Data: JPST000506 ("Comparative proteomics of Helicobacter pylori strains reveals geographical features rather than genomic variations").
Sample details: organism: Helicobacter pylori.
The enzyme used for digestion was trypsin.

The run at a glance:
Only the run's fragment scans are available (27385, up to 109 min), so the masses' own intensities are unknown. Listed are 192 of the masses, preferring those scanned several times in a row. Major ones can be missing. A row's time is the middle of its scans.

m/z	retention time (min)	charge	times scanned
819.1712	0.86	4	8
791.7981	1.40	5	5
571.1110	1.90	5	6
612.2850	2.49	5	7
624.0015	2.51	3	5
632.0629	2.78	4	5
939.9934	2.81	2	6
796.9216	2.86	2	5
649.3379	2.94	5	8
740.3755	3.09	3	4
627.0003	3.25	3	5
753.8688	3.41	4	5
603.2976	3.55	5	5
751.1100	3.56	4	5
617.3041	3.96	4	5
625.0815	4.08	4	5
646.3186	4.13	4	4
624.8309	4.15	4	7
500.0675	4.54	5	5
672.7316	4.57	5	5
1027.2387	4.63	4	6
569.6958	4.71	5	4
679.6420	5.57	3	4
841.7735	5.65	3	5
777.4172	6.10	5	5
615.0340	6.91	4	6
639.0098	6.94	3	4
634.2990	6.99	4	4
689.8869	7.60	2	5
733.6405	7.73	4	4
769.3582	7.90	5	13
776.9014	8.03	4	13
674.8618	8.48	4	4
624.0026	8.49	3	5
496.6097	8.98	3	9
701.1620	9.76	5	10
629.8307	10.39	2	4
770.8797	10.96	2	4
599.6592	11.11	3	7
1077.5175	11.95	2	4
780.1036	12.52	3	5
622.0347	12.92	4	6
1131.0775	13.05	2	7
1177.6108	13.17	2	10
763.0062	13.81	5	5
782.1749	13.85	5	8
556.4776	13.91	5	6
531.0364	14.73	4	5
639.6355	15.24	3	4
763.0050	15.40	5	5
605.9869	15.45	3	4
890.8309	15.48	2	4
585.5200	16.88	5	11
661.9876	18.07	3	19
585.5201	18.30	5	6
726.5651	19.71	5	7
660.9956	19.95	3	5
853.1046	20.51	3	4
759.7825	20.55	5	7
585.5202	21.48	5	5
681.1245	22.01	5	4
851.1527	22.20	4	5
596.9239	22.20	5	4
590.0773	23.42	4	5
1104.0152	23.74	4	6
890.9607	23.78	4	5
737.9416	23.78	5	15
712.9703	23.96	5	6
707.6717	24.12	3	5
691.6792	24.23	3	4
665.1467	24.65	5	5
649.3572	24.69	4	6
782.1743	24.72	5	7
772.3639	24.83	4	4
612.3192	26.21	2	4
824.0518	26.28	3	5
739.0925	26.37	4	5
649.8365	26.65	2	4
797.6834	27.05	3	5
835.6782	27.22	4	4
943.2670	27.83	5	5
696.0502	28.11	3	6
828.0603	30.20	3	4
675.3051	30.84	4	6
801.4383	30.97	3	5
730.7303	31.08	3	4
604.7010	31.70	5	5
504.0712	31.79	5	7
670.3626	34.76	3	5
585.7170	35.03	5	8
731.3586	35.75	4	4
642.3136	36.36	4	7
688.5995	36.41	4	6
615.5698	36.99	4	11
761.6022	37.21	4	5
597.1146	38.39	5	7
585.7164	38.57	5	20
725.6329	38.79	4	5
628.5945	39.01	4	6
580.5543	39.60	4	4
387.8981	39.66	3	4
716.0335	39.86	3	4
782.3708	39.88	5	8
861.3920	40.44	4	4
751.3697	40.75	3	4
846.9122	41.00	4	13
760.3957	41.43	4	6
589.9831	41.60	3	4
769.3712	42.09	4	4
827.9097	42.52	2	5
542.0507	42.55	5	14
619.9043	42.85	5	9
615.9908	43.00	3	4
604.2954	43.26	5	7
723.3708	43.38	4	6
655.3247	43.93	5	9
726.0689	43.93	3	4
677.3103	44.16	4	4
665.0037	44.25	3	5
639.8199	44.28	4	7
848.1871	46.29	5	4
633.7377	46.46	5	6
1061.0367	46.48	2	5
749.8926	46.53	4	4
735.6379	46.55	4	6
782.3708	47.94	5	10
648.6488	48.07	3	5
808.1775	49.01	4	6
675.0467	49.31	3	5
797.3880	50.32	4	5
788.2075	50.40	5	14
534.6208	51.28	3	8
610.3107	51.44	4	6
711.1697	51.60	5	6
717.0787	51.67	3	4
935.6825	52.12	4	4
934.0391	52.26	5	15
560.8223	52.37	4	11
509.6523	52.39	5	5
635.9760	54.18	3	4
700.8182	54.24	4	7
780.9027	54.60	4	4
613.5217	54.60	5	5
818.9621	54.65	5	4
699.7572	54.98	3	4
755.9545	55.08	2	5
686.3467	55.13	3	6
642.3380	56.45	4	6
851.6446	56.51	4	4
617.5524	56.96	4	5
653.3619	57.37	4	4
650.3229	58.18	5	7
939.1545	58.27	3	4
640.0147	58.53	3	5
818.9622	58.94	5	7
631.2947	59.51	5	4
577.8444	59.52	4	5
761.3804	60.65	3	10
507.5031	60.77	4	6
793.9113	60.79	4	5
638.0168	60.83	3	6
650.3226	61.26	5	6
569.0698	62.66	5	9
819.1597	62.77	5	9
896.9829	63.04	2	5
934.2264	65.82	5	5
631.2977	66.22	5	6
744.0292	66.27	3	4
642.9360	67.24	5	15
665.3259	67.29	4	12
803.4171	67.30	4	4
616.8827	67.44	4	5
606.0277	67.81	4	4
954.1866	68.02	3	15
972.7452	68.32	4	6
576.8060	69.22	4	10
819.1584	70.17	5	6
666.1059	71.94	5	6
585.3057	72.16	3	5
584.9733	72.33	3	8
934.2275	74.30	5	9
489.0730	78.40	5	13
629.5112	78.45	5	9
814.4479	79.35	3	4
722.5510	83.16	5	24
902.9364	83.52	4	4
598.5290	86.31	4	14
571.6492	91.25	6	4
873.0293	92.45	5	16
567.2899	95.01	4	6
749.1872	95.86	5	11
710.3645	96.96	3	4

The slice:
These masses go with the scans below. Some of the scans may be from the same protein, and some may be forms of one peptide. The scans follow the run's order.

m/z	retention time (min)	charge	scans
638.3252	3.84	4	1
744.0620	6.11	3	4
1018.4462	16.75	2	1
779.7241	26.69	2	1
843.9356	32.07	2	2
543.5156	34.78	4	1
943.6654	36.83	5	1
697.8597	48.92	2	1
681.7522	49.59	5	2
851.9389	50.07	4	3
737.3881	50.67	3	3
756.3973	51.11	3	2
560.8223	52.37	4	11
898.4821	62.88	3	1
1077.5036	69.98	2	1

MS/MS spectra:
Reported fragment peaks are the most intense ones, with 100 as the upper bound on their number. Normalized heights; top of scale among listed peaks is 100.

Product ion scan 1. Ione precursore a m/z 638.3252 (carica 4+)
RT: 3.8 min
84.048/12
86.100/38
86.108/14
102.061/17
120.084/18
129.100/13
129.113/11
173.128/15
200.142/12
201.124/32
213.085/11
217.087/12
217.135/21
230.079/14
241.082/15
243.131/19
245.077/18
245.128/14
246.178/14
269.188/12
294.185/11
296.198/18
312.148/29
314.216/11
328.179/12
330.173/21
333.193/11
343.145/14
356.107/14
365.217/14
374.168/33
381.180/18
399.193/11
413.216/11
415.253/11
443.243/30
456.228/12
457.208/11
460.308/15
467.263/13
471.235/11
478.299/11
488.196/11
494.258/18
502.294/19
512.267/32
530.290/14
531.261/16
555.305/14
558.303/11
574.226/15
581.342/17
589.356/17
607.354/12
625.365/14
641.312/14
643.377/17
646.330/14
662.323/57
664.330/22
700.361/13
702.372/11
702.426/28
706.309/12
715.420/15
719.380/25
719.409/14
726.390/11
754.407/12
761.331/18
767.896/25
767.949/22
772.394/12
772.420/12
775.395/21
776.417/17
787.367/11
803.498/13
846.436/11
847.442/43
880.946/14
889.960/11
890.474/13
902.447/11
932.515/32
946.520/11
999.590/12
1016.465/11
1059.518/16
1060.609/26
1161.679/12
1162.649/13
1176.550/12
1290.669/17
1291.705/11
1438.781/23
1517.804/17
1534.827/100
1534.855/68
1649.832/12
Ion assignments:
m/z 246.178: y2 +VK
m/z 460.308: y4 +TL
m/z 589.356: y5 +E
m/z 702.426: y6 +L
m/z 803.498: y7 +T
m/z 932.515: y8 +E
m/z 1060.609: y9 +K
m/z 1161.679: y10 +T
m/z 581.342: y10++
m/z 719.409: y12++ +FE
m/z 1534.827: y13 +P
m/z 1649.832: y14 +D
m/z 889.960: y15++ +E
m/z 201.124: b2 +LS
m/z 443.243: b4 +LE
m/z 530.290: b5 +S
m/z 643.377: b6 +L
m/z 772.420: b7 +E
m/z 1016.465: b9 +ED
m/z 129.100: y1-H2O
m/z 1517.804: y13-NH3
m/z 880.946: y15-H2O++
m/z 296.198: b3-H2O
m/z 512.267: b5-H2O
m/z 625.365: b6-H2O
m/z 754.407: b7-H2O
m/z 173.128: a2
m/z 415.253: a4
m/z 374.168: int. PFE
m/z 120.084: imm. F
Rank 1: LSLESLEEDPFETKETLETLVK, probability 99%
Protein: Bifunctional enzyme IspD/IspF (ispDF, A0AAD1G484)

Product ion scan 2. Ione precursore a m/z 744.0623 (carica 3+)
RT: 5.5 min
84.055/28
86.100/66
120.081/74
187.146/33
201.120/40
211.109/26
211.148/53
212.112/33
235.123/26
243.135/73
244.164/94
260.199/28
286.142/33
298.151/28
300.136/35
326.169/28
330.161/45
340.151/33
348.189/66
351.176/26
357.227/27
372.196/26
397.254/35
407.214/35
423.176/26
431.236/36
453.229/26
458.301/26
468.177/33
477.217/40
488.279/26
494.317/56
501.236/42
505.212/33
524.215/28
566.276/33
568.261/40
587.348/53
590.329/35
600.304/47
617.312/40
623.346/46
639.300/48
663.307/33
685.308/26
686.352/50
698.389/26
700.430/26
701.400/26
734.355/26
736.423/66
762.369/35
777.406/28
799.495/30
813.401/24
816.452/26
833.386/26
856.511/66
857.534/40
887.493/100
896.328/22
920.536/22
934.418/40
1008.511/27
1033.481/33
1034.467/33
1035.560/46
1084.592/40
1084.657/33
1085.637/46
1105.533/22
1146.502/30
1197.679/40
Ion assignments:
m/z 244.164: y2 +PK
m/z 458.301: y4 +TI
m/z 587.348: y5 +E
m/z 700.430: y6 +I
m/z 799.495: y7 +V
m/z 856.511: y8 +G
m/z 201.120: b2 +LS
m/z 348.189: b3 +F
m/z 934.418: b9
m/z 1033.481: b10 +V
m/z 431.236: b4-H2O
m/z 120.081: imm. F
Rank 1: LSFTDAQGNVIDLGVIETIPK, probability 99%
Protein: Outer membrane protein (HK440_04060, A0AAE7AR21)

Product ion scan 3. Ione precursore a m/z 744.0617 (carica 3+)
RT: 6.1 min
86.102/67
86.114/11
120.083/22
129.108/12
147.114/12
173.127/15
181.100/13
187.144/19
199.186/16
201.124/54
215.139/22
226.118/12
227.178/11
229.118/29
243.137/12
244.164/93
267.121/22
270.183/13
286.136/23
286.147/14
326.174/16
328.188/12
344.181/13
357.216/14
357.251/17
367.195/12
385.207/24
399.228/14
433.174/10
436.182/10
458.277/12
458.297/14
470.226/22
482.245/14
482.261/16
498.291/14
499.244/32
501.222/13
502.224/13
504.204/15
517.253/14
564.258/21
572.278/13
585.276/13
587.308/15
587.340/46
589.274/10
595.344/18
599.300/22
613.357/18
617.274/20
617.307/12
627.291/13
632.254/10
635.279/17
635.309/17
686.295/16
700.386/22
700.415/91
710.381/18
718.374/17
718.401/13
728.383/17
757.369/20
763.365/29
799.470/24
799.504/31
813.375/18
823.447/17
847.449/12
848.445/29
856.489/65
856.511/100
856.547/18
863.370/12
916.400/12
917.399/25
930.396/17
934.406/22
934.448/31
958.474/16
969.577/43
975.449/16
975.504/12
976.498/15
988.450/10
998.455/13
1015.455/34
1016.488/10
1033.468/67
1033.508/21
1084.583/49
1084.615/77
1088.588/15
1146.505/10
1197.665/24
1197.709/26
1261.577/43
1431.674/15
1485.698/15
Same precursor as scan 2. The peaks in common include scan 2's b2, y2, y4, y5, y6, y7 and y8.
Ion assignments:
m/z 147.114: y1 +K
m/z 244.164: y2 +P
m/z 357.251: y3 +I
m/z 458.297: y4 +T
m/z 587.340: y5 +E
m/z 700.415: y6 +I
m/z 799.504: y7 +V
m/z 856.511: y8 +G
m/z 1084.615: y10 +DL
m/z 1197.709: y11 +I
m/z 201.124: b2 +LS
m/z 564.258: b5 +FTD
m/z 635.309: b6 +A
m/z 763.365: b7 +Q
m/z 1033.508: b10 +GNV
m/z 916.400: b9-H2O
m/z 917.399: b9-NH3
m/z 1016.488: b10-NH3
m/z 173.127: a2
m/z 270.183: int. LGV
m/z 326.174: int. IET-H2O
m/z 328.188: int. VID
m/z 344.181: int. IET
m/z 385.207: int. DLGV
m/z 120.083: imm. F
Rank 1: LSFTDAQGNVIDLGVIETIPK, probability 99%
Protein: Outer membrane protein (HK440_04060, A0AAE7AR21)

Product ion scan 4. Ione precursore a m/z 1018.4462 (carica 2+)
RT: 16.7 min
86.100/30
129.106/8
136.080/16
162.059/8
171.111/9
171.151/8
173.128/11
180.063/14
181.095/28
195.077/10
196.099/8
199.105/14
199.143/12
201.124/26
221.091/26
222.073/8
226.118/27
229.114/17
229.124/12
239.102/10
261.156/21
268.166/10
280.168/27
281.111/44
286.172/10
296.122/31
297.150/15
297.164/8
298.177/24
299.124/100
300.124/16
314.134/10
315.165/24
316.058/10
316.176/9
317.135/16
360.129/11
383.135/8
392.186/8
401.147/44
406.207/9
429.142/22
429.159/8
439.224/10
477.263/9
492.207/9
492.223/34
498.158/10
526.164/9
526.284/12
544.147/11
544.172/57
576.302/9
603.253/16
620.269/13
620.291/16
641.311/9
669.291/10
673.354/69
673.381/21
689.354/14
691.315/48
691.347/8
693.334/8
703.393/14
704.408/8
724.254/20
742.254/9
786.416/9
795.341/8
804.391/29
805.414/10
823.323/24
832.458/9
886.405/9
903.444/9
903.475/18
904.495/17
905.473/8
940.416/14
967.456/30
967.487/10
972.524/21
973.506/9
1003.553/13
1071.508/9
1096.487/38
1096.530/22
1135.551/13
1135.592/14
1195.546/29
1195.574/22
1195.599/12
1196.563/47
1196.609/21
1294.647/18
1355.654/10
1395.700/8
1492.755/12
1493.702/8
Ion assignments:
m/z 261.156: y2 +NK
m/z 492.223: y4 +C(cam)A
m/z 620.291: y5 +Q
m/z 691.315: y6 +A
m/z 804.391: y7 +I
m/z 967.456: y8 +Y
m/z 1096.530: y9 +E
m/z 1195.574: y10 +V
m/z 1294.647: y11 +V
m/z 1395.700: y12 +T
m/z 1492.755: y13 +P
m/z 316.058: b3 +C(pyrocam)GD
m/z 429.142: b4 +I
m/z 544.172: b5 +D
m/z 940.416: b9
m/z 315.165: y3-NH3
m/z 603.253: y5-NH3
m/z 689.354: y12-H2O++
m/z 526.164: b5-H2O
m/z 724.254: b7-H2O
m/z 823.323: b8-H2O
m/z 401.147: a4
m/z 280.168: int. PTV-H2O
m/z 296.122: int. DPT-H2O
m/z 298.177: int. PTV
m/z 314.134: int. DPT
m/z 526.284: int. PTVVE
Rank 1: C(pyrocam)GDIDPTVVEYIAQC(cam)ANK, probability 70%
Protein: Acetate kinase (ackA, Q9ZKU5), if the peptide is right

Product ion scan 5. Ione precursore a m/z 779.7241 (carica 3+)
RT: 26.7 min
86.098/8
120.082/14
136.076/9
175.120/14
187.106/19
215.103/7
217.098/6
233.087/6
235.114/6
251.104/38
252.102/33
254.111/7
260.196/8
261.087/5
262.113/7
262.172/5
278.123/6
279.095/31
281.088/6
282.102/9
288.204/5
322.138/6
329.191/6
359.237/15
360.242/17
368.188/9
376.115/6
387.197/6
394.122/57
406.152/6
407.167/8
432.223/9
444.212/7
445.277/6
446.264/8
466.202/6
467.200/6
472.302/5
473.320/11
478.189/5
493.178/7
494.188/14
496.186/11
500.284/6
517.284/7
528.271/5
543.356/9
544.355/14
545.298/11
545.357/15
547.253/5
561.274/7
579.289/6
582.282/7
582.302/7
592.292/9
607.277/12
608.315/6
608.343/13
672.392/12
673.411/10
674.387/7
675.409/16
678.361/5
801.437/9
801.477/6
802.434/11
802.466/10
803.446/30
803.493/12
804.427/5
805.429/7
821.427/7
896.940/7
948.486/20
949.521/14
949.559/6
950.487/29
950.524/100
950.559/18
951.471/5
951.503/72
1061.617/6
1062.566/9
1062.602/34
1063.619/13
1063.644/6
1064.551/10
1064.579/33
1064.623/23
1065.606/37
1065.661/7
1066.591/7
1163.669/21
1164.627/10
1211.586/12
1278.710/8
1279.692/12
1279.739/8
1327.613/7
Ion assignments:
m/z 260.196: y2 +LK
m/z 445.277: y4 +NA
m/z 608.343: y5 +Y
m/z 950.487: y8 +ENV
m/z 1064.551: y9 +N
m/z 1211.586: y10 +F
m/z 896.940: y16++
m/z 432.223: b4
m/z 545.298: b5 +L
m/z 804.427: y7-NH3
m/z 86.098: imm. L/I
m/z 120.082: imm. F
m/z 136.076: imm. Y
Rank 1: GLFNLPVGNVDFNENVYNALK, probability 90%
Protein: Site-specific DNA-methyltransferase (adenine-specific) (F7209_02505, A0ABD6HLI9)

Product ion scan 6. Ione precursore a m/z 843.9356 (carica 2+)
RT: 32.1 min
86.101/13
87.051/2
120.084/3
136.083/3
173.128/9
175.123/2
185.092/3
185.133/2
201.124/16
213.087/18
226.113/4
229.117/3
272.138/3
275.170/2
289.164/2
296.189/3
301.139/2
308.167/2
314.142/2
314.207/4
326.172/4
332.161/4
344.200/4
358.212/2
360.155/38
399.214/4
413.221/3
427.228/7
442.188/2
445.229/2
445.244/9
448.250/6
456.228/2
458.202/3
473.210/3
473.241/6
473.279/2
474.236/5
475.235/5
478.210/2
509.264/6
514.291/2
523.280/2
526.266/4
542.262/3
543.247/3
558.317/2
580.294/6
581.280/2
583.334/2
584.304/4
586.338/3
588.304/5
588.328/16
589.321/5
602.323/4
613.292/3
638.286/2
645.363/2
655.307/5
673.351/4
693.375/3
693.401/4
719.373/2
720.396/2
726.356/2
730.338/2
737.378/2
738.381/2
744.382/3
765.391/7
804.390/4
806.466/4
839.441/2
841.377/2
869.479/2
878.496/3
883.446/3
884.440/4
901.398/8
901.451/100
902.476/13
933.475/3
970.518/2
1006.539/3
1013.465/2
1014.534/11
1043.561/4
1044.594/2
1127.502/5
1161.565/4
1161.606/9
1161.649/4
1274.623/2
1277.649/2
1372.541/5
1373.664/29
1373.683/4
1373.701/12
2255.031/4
Ion assignments:
m/z 289.164: y2 +NR
m/z 475.235: y3 +W
m/z 588.328: y4 +L
m/z 804.390: y6 +TD
m/z 901.451: y7 +P
m/z 1014.534: y8 +I
m/z 1161.606: y9 +F
m/z 1373.683: y11 +PD
m/z 201.124: b2 +SI
m/z 314.207: b3 +L
m/z 673.351: b6 +PDF
m/z 272.138: y2-NH3
m/z 883.446: y7-H2O
m/z 884.440: y7-NH3
m/z 173.128: a2
m/z 645.363: a6
m/z 326.172: int. LPD
m/z 358.212: int. FIP
m/z 360.155: int. PDF
m/z 473.241: int. LPDF
m/z 120.084: imm. F
Rank 1: SILPDFIPTDLWNR, probability 99%
Protein: Bifunctional DNA-directed RNA polymerase subunit beta-beta' (rpoBC, O25806)

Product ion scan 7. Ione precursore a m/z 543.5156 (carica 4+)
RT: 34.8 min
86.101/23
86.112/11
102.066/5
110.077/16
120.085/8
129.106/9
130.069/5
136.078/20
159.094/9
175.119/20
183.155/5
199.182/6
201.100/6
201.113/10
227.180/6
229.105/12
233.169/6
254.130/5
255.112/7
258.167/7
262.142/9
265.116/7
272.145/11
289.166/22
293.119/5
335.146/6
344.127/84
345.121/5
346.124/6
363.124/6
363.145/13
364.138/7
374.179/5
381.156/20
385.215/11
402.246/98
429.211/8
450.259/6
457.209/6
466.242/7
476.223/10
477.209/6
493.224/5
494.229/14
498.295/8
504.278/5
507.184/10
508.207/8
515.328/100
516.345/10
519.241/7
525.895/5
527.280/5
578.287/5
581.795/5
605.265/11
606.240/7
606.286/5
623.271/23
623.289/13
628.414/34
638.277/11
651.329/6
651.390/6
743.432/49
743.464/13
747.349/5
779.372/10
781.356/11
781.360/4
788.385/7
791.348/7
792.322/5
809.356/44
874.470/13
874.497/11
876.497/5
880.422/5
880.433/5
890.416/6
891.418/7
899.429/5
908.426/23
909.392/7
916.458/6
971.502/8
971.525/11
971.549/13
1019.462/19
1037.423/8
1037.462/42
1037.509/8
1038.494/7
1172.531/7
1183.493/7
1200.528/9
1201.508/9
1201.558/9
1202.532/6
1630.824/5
Ion assignments:
m/z 175.119: y1 +R
m/z 289.166: y2 +N
m/z 402.246: y3 +L
m/z 515.328: y4 +L
m/z 258.167: y4++
m/z 628.414: y5 +I
m/z 743.432: y6 +D
m/z 874.470: y7 +M
m/z 971.525: y8 +P
m/z 381.156: b3 +ENH
m/z 494.229: b4 +L
m/z 623.271: b5 +E
m/z 809.356: b6 +W
m/z 908.426: b7 +V
m/z 1037.462: b8 +E
m/z 519.241: b8++
m/z 1200.528: b9 +Y
m/z 385.215: y3-NH3
m/z 498.295: y4-NH3
m/z 363.145: b3-H2O
m/z 476.223: b4-H2O
m/z 477.209: b4-NH3
m/z 605.265: b5-H2O
m/z 606.240: b5-NH3
m/z 791.348: b6-H2O
m/z 792.322: b6-NH3
m/z 890.416: b7-H2O
m/z 1019.462: b8-H2O
m/z 1183.493: b9-NH3
m/z 466.242: a4
m/z 781.360: a6
m/z 880.433: a7
m/z 1172.531: a9
m/z 344.127: int. PMD
m/z 429.211: int. LEW
m/z 457.209: int. PMDI
m/z 136.078: imm. Y
m/z 159.094: imm. W
Rank 1: ENHLEWVEYPMDILLNR, probability 50% or ENHLEWVEYPMDILINR, probability 50%
The I/L forms fit the peaks equally well.
Protein: Bifunctional DNA-directed RNA polymerase subunit beta-beta' (rpoBC, O25806)

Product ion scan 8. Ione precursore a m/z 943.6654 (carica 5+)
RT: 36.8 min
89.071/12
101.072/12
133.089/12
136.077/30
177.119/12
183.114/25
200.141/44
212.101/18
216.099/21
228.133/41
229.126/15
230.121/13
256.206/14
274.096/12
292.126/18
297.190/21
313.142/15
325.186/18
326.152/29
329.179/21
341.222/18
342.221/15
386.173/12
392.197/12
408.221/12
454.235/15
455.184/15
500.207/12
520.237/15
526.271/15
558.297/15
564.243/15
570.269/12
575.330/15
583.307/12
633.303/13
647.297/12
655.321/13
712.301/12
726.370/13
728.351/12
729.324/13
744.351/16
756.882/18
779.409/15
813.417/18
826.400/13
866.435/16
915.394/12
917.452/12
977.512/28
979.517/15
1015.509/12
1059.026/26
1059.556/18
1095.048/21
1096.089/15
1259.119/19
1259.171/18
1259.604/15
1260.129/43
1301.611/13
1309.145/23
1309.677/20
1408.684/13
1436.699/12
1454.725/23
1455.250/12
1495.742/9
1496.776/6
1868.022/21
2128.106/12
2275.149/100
Ion assignments: none made
Rank 1: unknown

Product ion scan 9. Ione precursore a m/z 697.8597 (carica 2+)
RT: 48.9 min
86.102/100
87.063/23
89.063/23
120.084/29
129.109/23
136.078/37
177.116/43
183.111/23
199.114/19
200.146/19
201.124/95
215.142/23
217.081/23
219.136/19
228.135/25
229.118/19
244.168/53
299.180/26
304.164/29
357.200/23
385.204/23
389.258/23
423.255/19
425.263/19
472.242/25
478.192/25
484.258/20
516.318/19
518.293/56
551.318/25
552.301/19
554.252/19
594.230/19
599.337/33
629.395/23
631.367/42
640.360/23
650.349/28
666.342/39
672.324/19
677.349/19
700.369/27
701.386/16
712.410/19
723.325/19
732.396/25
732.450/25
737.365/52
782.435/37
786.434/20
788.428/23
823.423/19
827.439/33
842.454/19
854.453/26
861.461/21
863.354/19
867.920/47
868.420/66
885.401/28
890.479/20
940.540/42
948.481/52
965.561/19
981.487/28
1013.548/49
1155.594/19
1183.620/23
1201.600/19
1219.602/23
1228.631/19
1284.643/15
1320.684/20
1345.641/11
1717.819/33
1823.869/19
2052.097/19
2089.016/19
Ion assignments: none made
Rank 1: not identified

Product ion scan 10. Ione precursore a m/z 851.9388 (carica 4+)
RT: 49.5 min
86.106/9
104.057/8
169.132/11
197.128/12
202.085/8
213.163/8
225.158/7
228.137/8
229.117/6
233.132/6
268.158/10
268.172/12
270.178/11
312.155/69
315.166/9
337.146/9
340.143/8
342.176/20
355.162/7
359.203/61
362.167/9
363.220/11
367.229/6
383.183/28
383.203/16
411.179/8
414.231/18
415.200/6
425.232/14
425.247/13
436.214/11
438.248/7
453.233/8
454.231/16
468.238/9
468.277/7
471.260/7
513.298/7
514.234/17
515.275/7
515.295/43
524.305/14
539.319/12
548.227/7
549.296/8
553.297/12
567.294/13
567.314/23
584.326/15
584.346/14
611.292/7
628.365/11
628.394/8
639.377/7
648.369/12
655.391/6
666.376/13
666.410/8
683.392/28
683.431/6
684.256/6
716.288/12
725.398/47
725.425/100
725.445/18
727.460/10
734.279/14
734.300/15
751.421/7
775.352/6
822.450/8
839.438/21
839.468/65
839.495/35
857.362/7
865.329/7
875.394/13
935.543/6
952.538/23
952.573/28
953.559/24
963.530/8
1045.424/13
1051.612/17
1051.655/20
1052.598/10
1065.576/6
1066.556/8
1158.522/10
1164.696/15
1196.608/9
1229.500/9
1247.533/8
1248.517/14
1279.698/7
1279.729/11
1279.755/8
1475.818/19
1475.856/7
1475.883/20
Ion assignments:
m/z 359.203: y3 +PSR
m/z 515.295: y5 +GV
m/z 628.365: y6 +L
m/z 725.425: y7 +P
m/z 363.220: y7++
m/z 839.468: y8 +N
m/z 952.573: y9 +L
m/z 1051.612: y10 +V
m/z 1164.696: y11 +I
m/z 1279.729: y12 +D
m/z 1475.856: y14 +PV
m/z 270.178: b3 +GIV
m/z 471.260: b5 +SN
m/z 584.346: b6 +I
m/z 683.392: b7 +V
m/z 1065.576: b11
m/z 1196.608: b12 +M
m/z 342.176: y3-NH3
m/z 822.450: y8-NH3
m/z 935.543: y9-NH3
m/z 468.277: y9-NH3++
m/z 454.231: b5-NH3
m/z 567.314: b6-NH3
m/z 666.376: b7-NH3
m/z 312.155: int. PVD
m/z 315.166: int. SNI
m/z 362.167: int. PYT
m/z 367.229: int. VPVA
m/z 414.231: int. IVSN
m/z 514.234: int. PVADM
m/z 524.305: int. PVDIV
Rank 1: GIVSNIVPVADMPYTADGEPVDIVLNPLGVPSR, probability 90%
Protein: Bifunctional DNA-directed RNA polymerase subunit beta-beta' (rpoBC, O25806)

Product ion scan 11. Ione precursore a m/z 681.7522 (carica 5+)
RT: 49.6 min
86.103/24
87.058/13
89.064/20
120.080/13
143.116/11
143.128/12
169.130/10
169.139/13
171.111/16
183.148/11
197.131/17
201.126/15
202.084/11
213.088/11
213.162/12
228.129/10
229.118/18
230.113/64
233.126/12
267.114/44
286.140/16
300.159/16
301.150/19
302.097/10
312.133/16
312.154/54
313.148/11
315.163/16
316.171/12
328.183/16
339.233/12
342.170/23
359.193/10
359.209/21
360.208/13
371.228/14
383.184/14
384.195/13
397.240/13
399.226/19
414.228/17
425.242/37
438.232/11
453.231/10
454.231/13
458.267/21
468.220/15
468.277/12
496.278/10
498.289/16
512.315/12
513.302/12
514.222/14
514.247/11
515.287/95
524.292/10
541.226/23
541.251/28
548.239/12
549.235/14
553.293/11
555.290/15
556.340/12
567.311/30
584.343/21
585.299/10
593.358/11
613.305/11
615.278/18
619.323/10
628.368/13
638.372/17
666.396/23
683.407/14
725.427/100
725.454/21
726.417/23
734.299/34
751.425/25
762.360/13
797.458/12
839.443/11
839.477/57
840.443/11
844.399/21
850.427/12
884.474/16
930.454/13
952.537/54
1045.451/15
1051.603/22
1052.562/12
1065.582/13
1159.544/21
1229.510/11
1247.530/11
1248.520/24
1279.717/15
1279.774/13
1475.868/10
Same neutral mass as scan 10, at another charge and at about the same time. Recurring here: scan 10's y3, y5, y6, y7, y8, y10, y12 and y14.
Ion assignments:
m/z 359.209: y3 +PSR
m/z 458.267: y4 +V
m/z 515.287: y5 +G
m/z 628.368: y6 +L
m/z 725.427: y7 +P
m/z 839.477: y8 +N
m/z 952.537: y9 +L
m/z 1051.603: y10 +V
m/z 1279.717: y12 +DI
m/z 1475.868: y14 +PV
m/z 171.111: b2 +GI
m/z 584.343: b6
m/z 683.407: b7 +V
m/z 1065.582: b11
m/z 342.170: y3-NH3
m/z 468.277: y9-NH3++
m/z 454.231: b5-NH3
m/z 567.311: b6-NH3
m/z 143.116: a2
m/z 556.340: a6
m/z 286.140: int. VAD
m/z 301.150: int. VSN
m/z 302.097: int. DGE
m/z 312.154: int. PVD
m/z 315.163: int. SNI
m/z 328.183: int. VDI
m/z 414.228: int. IVSN
Rank 1: GIVSNIVPVADMPYTADGEPVDIVLNPLGVPSR, probability 90%
Protein: Bifunctional DNA-directed RNA polymerase subunit beta-beta' (rpoBC, O25806)

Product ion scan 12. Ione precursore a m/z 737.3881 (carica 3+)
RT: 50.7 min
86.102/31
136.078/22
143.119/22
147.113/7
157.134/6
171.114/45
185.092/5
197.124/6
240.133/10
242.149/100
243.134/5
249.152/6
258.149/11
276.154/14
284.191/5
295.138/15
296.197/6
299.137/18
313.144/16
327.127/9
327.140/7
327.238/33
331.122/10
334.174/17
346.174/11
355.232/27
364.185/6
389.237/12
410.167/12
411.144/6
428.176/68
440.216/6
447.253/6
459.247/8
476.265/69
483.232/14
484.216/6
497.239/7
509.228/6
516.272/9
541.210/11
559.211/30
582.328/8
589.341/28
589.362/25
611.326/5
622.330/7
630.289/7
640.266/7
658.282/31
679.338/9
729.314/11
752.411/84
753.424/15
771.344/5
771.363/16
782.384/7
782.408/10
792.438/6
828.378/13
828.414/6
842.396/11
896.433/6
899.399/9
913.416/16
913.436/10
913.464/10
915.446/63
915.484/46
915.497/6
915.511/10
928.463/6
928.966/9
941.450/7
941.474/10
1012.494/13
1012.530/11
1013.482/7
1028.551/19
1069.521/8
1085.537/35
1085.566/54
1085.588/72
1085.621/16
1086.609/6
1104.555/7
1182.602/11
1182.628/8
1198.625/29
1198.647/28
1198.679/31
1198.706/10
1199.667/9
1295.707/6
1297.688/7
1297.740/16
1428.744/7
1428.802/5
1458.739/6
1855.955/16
Ion assignments:
m/z 147.113: y1 +K
m/z 276.154: y2 +E
m/z 389.237: y3 +L
m/z 476.265: y4 +S
m/z 589.362: y5 +L
m/z 752.411: y6 +Y
m/z 915.484: y7 +Y
m/z 1028.551: y8 +L
m/z 1085.588: y9 +G
m/z 1198.679: y10 +L
m/z 1297.740: y11 +V
m/z 1428.802: y12 +M
m/z 1855.955: y16
m/z 928.463: y16++
m/z 171.114: b2 +AV
m/z 242.149: b3 +A
m/z 355.232: b4 +I
m/z 782.408: b8
m/z 913.436: b9 +M
m/z 1012.530: b10 +V
m/z 1182.628: b12 +LG
m/z 1295.707: b13 +L
m/z 1458.739: b14 +Y
m/z 258.149: y2-H2O
m/z 459.247: y4-NH3
m/z 896.433: b9-NH3
m/z 143.119: a2
m/z 327.238: a4
m/z 185.092: int. PS
m/z 243.134: int. LE
m/z 334.174: int. GLY
m/z 346.174: int. YLS-H2O
m/z 364.185: int. YLS
m/z 428.176: int. PSQD
m/z 440.216: int. LYY
m/z 497.239: int. GLYY
m/z 658.282: int. PSQDMV
m/z 136.078: imm. Y
m/z 928.966: y16++ M+1
Rank 1: AVAIPSQDMVLGLYYLSLEK, probability 99%
Protein: Bifunctional DNA-directed RNA polymerase subunit beta-beta' (rpoBC, O25806)

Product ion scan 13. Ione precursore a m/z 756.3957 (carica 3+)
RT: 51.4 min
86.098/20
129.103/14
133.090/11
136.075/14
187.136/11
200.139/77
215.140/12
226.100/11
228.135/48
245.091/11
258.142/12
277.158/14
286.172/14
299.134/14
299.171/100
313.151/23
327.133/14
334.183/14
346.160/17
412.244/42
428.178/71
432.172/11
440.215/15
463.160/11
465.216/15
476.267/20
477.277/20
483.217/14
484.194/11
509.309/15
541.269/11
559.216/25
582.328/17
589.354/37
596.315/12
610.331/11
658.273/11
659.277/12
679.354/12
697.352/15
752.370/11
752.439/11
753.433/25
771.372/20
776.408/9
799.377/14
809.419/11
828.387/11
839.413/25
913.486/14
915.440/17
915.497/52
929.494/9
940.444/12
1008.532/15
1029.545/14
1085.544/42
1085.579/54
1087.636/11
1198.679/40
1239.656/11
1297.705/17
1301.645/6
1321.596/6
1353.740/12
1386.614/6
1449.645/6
Relative to scan 12, the neutral mass is about 57.02 Da heavier. Shared peaks include scan 12's y4, y5, y7, y9 and y10. Shifted by that mass: that scan's b2 to 228.135, b3 to 299.171, b8 to 839.413, b12 to 1239.656.
Ion assignments:
m/z 476.267: y4
m/z 589.354: y5 +L
m/z 915.497: y7 +YY
m/z 1085.579: y9 +GL
m/z 1198.679: y10 +L
m/z 228.135: b2 +(cam)-AV
m/z 299.171: b3 +A
m/z 509.309: b5 +IP
m/z 839.413: b8 +SQD
m/z 1239.656: b12
m/z 129.103: y1-H2O
m/z 258.142: y2-H2O
m/z 286.172: y5-H2O++
m/z 200.139: a2
m/z 313.151: int. PSQ
m/z 327.133: int. YY
m/z 428.178: int. PSQD
m/z 440.215: int. LYY
m/z 559.216: int. PSQDM
m/z 86.098: imm. L/I
m/z 136.075: imm. Y
Rank 1: (cam)-AVAIPSQDMVLGLYYLSLEK, probability 75%
Protein: Bifunctional DNA-directed RNA polymerase subunit beta-beta' (rpoBC, O25806), if the peptide is right

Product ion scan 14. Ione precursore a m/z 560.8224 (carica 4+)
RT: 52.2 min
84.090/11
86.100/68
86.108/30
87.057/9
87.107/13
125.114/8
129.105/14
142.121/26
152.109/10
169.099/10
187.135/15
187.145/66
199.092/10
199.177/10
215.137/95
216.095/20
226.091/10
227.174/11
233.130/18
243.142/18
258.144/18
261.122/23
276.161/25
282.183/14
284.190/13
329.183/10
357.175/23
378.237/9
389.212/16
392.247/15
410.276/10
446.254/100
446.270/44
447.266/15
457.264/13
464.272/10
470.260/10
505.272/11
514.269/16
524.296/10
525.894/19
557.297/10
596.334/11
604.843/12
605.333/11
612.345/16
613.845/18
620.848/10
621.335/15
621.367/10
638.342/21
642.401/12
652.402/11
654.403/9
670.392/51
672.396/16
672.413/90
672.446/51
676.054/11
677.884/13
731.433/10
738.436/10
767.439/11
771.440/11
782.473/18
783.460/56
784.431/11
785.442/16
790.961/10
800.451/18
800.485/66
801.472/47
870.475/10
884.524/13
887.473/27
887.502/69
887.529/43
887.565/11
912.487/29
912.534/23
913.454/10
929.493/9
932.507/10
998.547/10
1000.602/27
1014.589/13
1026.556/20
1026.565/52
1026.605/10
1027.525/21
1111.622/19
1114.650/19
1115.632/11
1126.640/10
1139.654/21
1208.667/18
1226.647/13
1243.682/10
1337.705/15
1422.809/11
Ion assignments:
m/z 276.161: y2 +EK
m/z 446.254: y4 +GL
m/z 800.485: y7 +QLL
m/z 887.529: y8 +S
m/z 1000.602: y9 +L
m/z 1114.650: y10 +N
m/z 1243.682: y11 +E
m/z 676.054: y18+++
m/z 215.137: b2 +IT
m/z 771.440: b7
m/z 884.524: b8 +I
m/z 1126.640: b10 +LE
m/z 620.848: b11++ +N
m/z 258.144: y2-H2O
m/z 782.473: y7-H2O
m/z 783.460: y7-NH3
m/z 1226.647: y11-NH3
m/z 613.845: y11-NH3++
m/z 612.345: b11-NH3++
m/z 1422.809: b13-H2O
m/z 187.145: a2
m/z 282.183: int. PAI
m/z 329.183: int. LSQ
m/z 357.175: int. LEN
m/z 410.276: int. KPAI
m/z 470.260: int. ILEN
m/z 670.392: int. PYKPAI
Rank 1: ITPYKPAILENLSQLLGLEK, probability 99%
Protein: Bifunctional enzyme IspD/IspF (ispDF, A0AAD1G484)

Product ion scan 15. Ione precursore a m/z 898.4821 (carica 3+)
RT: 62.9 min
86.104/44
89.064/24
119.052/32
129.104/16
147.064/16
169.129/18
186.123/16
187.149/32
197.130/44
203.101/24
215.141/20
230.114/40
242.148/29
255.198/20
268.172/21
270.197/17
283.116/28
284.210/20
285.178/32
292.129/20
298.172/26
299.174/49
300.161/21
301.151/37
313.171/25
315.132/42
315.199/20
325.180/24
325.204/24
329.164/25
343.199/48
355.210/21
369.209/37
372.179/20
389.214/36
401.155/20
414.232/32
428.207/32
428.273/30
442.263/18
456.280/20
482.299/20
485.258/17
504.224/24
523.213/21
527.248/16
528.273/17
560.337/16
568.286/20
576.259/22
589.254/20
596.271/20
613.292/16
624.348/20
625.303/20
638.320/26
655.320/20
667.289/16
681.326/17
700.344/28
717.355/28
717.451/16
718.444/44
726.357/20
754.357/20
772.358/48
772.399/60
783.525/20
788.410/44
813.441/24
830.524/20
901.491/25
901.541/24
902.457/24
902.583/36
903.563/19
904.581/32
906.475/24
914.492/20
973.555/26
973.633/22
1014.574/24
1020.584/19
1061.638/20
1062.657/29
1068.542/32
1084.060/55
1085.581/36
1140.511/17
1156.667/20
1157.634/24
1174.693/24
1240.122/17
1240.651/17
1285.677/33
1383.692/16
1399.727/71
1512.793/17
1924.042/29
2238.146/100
Ion assignments:
m/z 389.214: y3 +NQK
m/z 717.355: y6 +GRN(deam)
m/z 788.410: y7 +A
m/z 901.491: y8 +L
m/z 1014.574: y9 +L
m/z 1285.677: y12 +EAA
m/z 1399.727: y13 +N
m/z 1512.793: y14 +I
m/z 813.441: y15++ +I
m/z 1924.042: y18 +LAN
m/z 1084.060: y21++ +GAD
m/z 2238.146: y22 +A
m/z 215.141: b2 +LT
m/z 343.199: b4 +AG
m/z 456.280: b5 +L
m/z 700.344: y6-NH3
m/z 197.130: b2-H2O
m/z 315.199: a4
m/z 230.114: int. TAG
m/z 242.148: int. AGL
Rank 1: LTAGLAGADLANIINEAALLAGRN(deam)NQK, probability 95%
Protein: ATP-dependent zinc metalloprotease FtsH (ftsH, P71408)

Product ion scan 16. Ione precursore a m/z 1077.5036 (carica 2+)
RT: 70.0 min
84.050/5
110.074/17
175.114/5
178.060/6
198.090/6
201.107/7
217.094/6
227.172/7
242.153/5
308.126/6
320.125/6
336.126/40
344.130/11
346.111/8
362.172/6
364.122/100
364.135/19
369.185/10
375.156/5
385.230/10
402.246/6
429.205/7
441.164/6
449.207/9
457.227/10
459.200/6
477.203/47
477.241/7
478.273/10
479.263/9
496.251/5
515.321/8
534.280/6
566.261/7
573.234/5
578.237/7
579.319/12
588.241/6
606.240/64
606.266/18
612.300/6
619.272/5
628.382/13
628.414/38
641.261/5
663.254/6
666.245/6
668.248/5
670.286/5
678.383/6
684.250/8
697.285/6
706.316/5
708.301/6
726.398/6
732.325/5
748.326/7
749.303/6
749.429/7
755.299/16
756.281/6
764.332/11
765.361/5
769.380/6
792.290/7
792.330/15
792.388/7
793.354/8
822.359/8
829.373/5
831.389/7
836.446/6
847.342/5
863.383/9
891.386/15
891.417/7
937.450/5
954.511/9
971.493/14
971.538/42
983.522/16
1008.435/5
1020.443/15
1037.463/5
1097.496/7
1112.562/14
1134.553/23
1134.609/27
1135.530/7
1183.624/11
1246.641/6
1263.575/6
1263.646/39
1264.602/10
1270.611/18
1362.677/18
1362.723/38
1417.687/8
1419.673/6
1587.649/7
Ion assignments:
m/z 402.246: y3 +LNR
m/z 515.321: y4 +L
m/z 628.414: y5 +I
m/z 971.538: y8 +PMD
m/z 1134.609: y9 +Y
m/z 1263.646: y10 +E
m/z 1362.723: y11 +V
m/z 364.122: b3 +EN(-nh3)H
m/z 477.203: b4 +L
m/z 606.240: b5 +E
m/z 792.330: b6 +W
m/z 891.386: b7 +V
m/z 1020.443: b8 +E
m/z 706.316: b11++ +YPM
m/z 954.511: y8-NH3
m/z 346.111: b3-H2O
m/z 459.200: b4-H2O
m/z 588.241: b5-H2O
m/z 697.285: b11-H2O++
m/z 755.299: b12-NH3++
m/z 336.126: a3
m/z 764.332: a6
m/z 344.130: int. PMD
m/z 110.074: imm. H
Rank 1: EN(-nh3)HLEWVEYPMDILLNR, probability 35% or EN(-nh3)HLEWVEYPMDILINR, probability 35%
The I/L forms fit the peaks equally well.
Protein: Bifunctional DNA-directed RNA polymerase subunit beta-beta' (rpoBC, O25806), if the peptide is right

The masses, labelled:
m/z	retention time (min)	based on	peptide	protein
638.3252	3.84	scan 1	LSLESLEEDPFETKETLETLVK	ispDF
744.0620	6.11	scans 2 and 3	LSFTDAQGNVIDLGVIETIPK	Outer membrane protein (A0AAE7AR21)
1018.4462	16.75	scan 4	C(pyrocam)GDIDPTVVEYIAQC(cam)ANK (uncertain)	ackA, if the peptide is right
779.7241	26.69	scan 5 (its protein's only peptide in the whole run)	GLFNLPVGNVDFNENVYNALK	Site-specific DNA-methyltransferase (adenine-specific) (A0ABD6HLI9) (rests on one peptide)
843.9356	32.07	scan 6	SILPDFIPTDLWNR	rpoBC
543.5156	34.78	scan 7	ENHLEWVEYPMDILLNR (I or L uncertain)	rpoBC
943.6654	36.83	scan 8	unlabelled	-
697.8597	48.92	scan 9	unlabelled	-
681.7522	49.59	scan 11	GIVSNIVPVADMPYTADGEPVDIVLNPLGVPSR	rpoBC
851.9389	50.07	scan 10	GIVSNIVPVADMPYTADGEPVDIVLNPLGVPSR	rpoBC
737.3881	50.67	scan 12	AVAIPSQDMVLGLYYLSLEK	rpoBC
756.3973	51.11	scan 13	(cam)-AVAIPSQDMVLGLYYLSLEK (uncertain)	rpoBC, if the peptide is right
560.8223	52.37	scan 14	ITPYKPAILENLSQLLGLEK	ispDF
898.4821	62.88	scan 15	LTAGLAGADLANIINEAALLAGRN(deam)NQK	ftsH
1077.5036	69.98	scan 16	EN(-nh3)HLEWVEYPMDILLNR (only a guess)	rpoBC, if the peptide is right

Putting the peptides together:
- Scans 1 and 14: 2 peptides of Bifunctional enzyme IspD/IspF (ispDF, A0AAD1G484). These scans cover residues 13-34 and 351-370 of its 406 residues.
- Scans 6, 7, 10, 11 and 12: 4 peptides of Bifunctional DNA-directed RNA polymerase subunit beta-beta' (rpoBC, O25806). These scans cover residues 281-297, 1102-1134, 1887-1906 and 1957-1970 of its 2890 residues. Scans 13 and 16 may belong here too.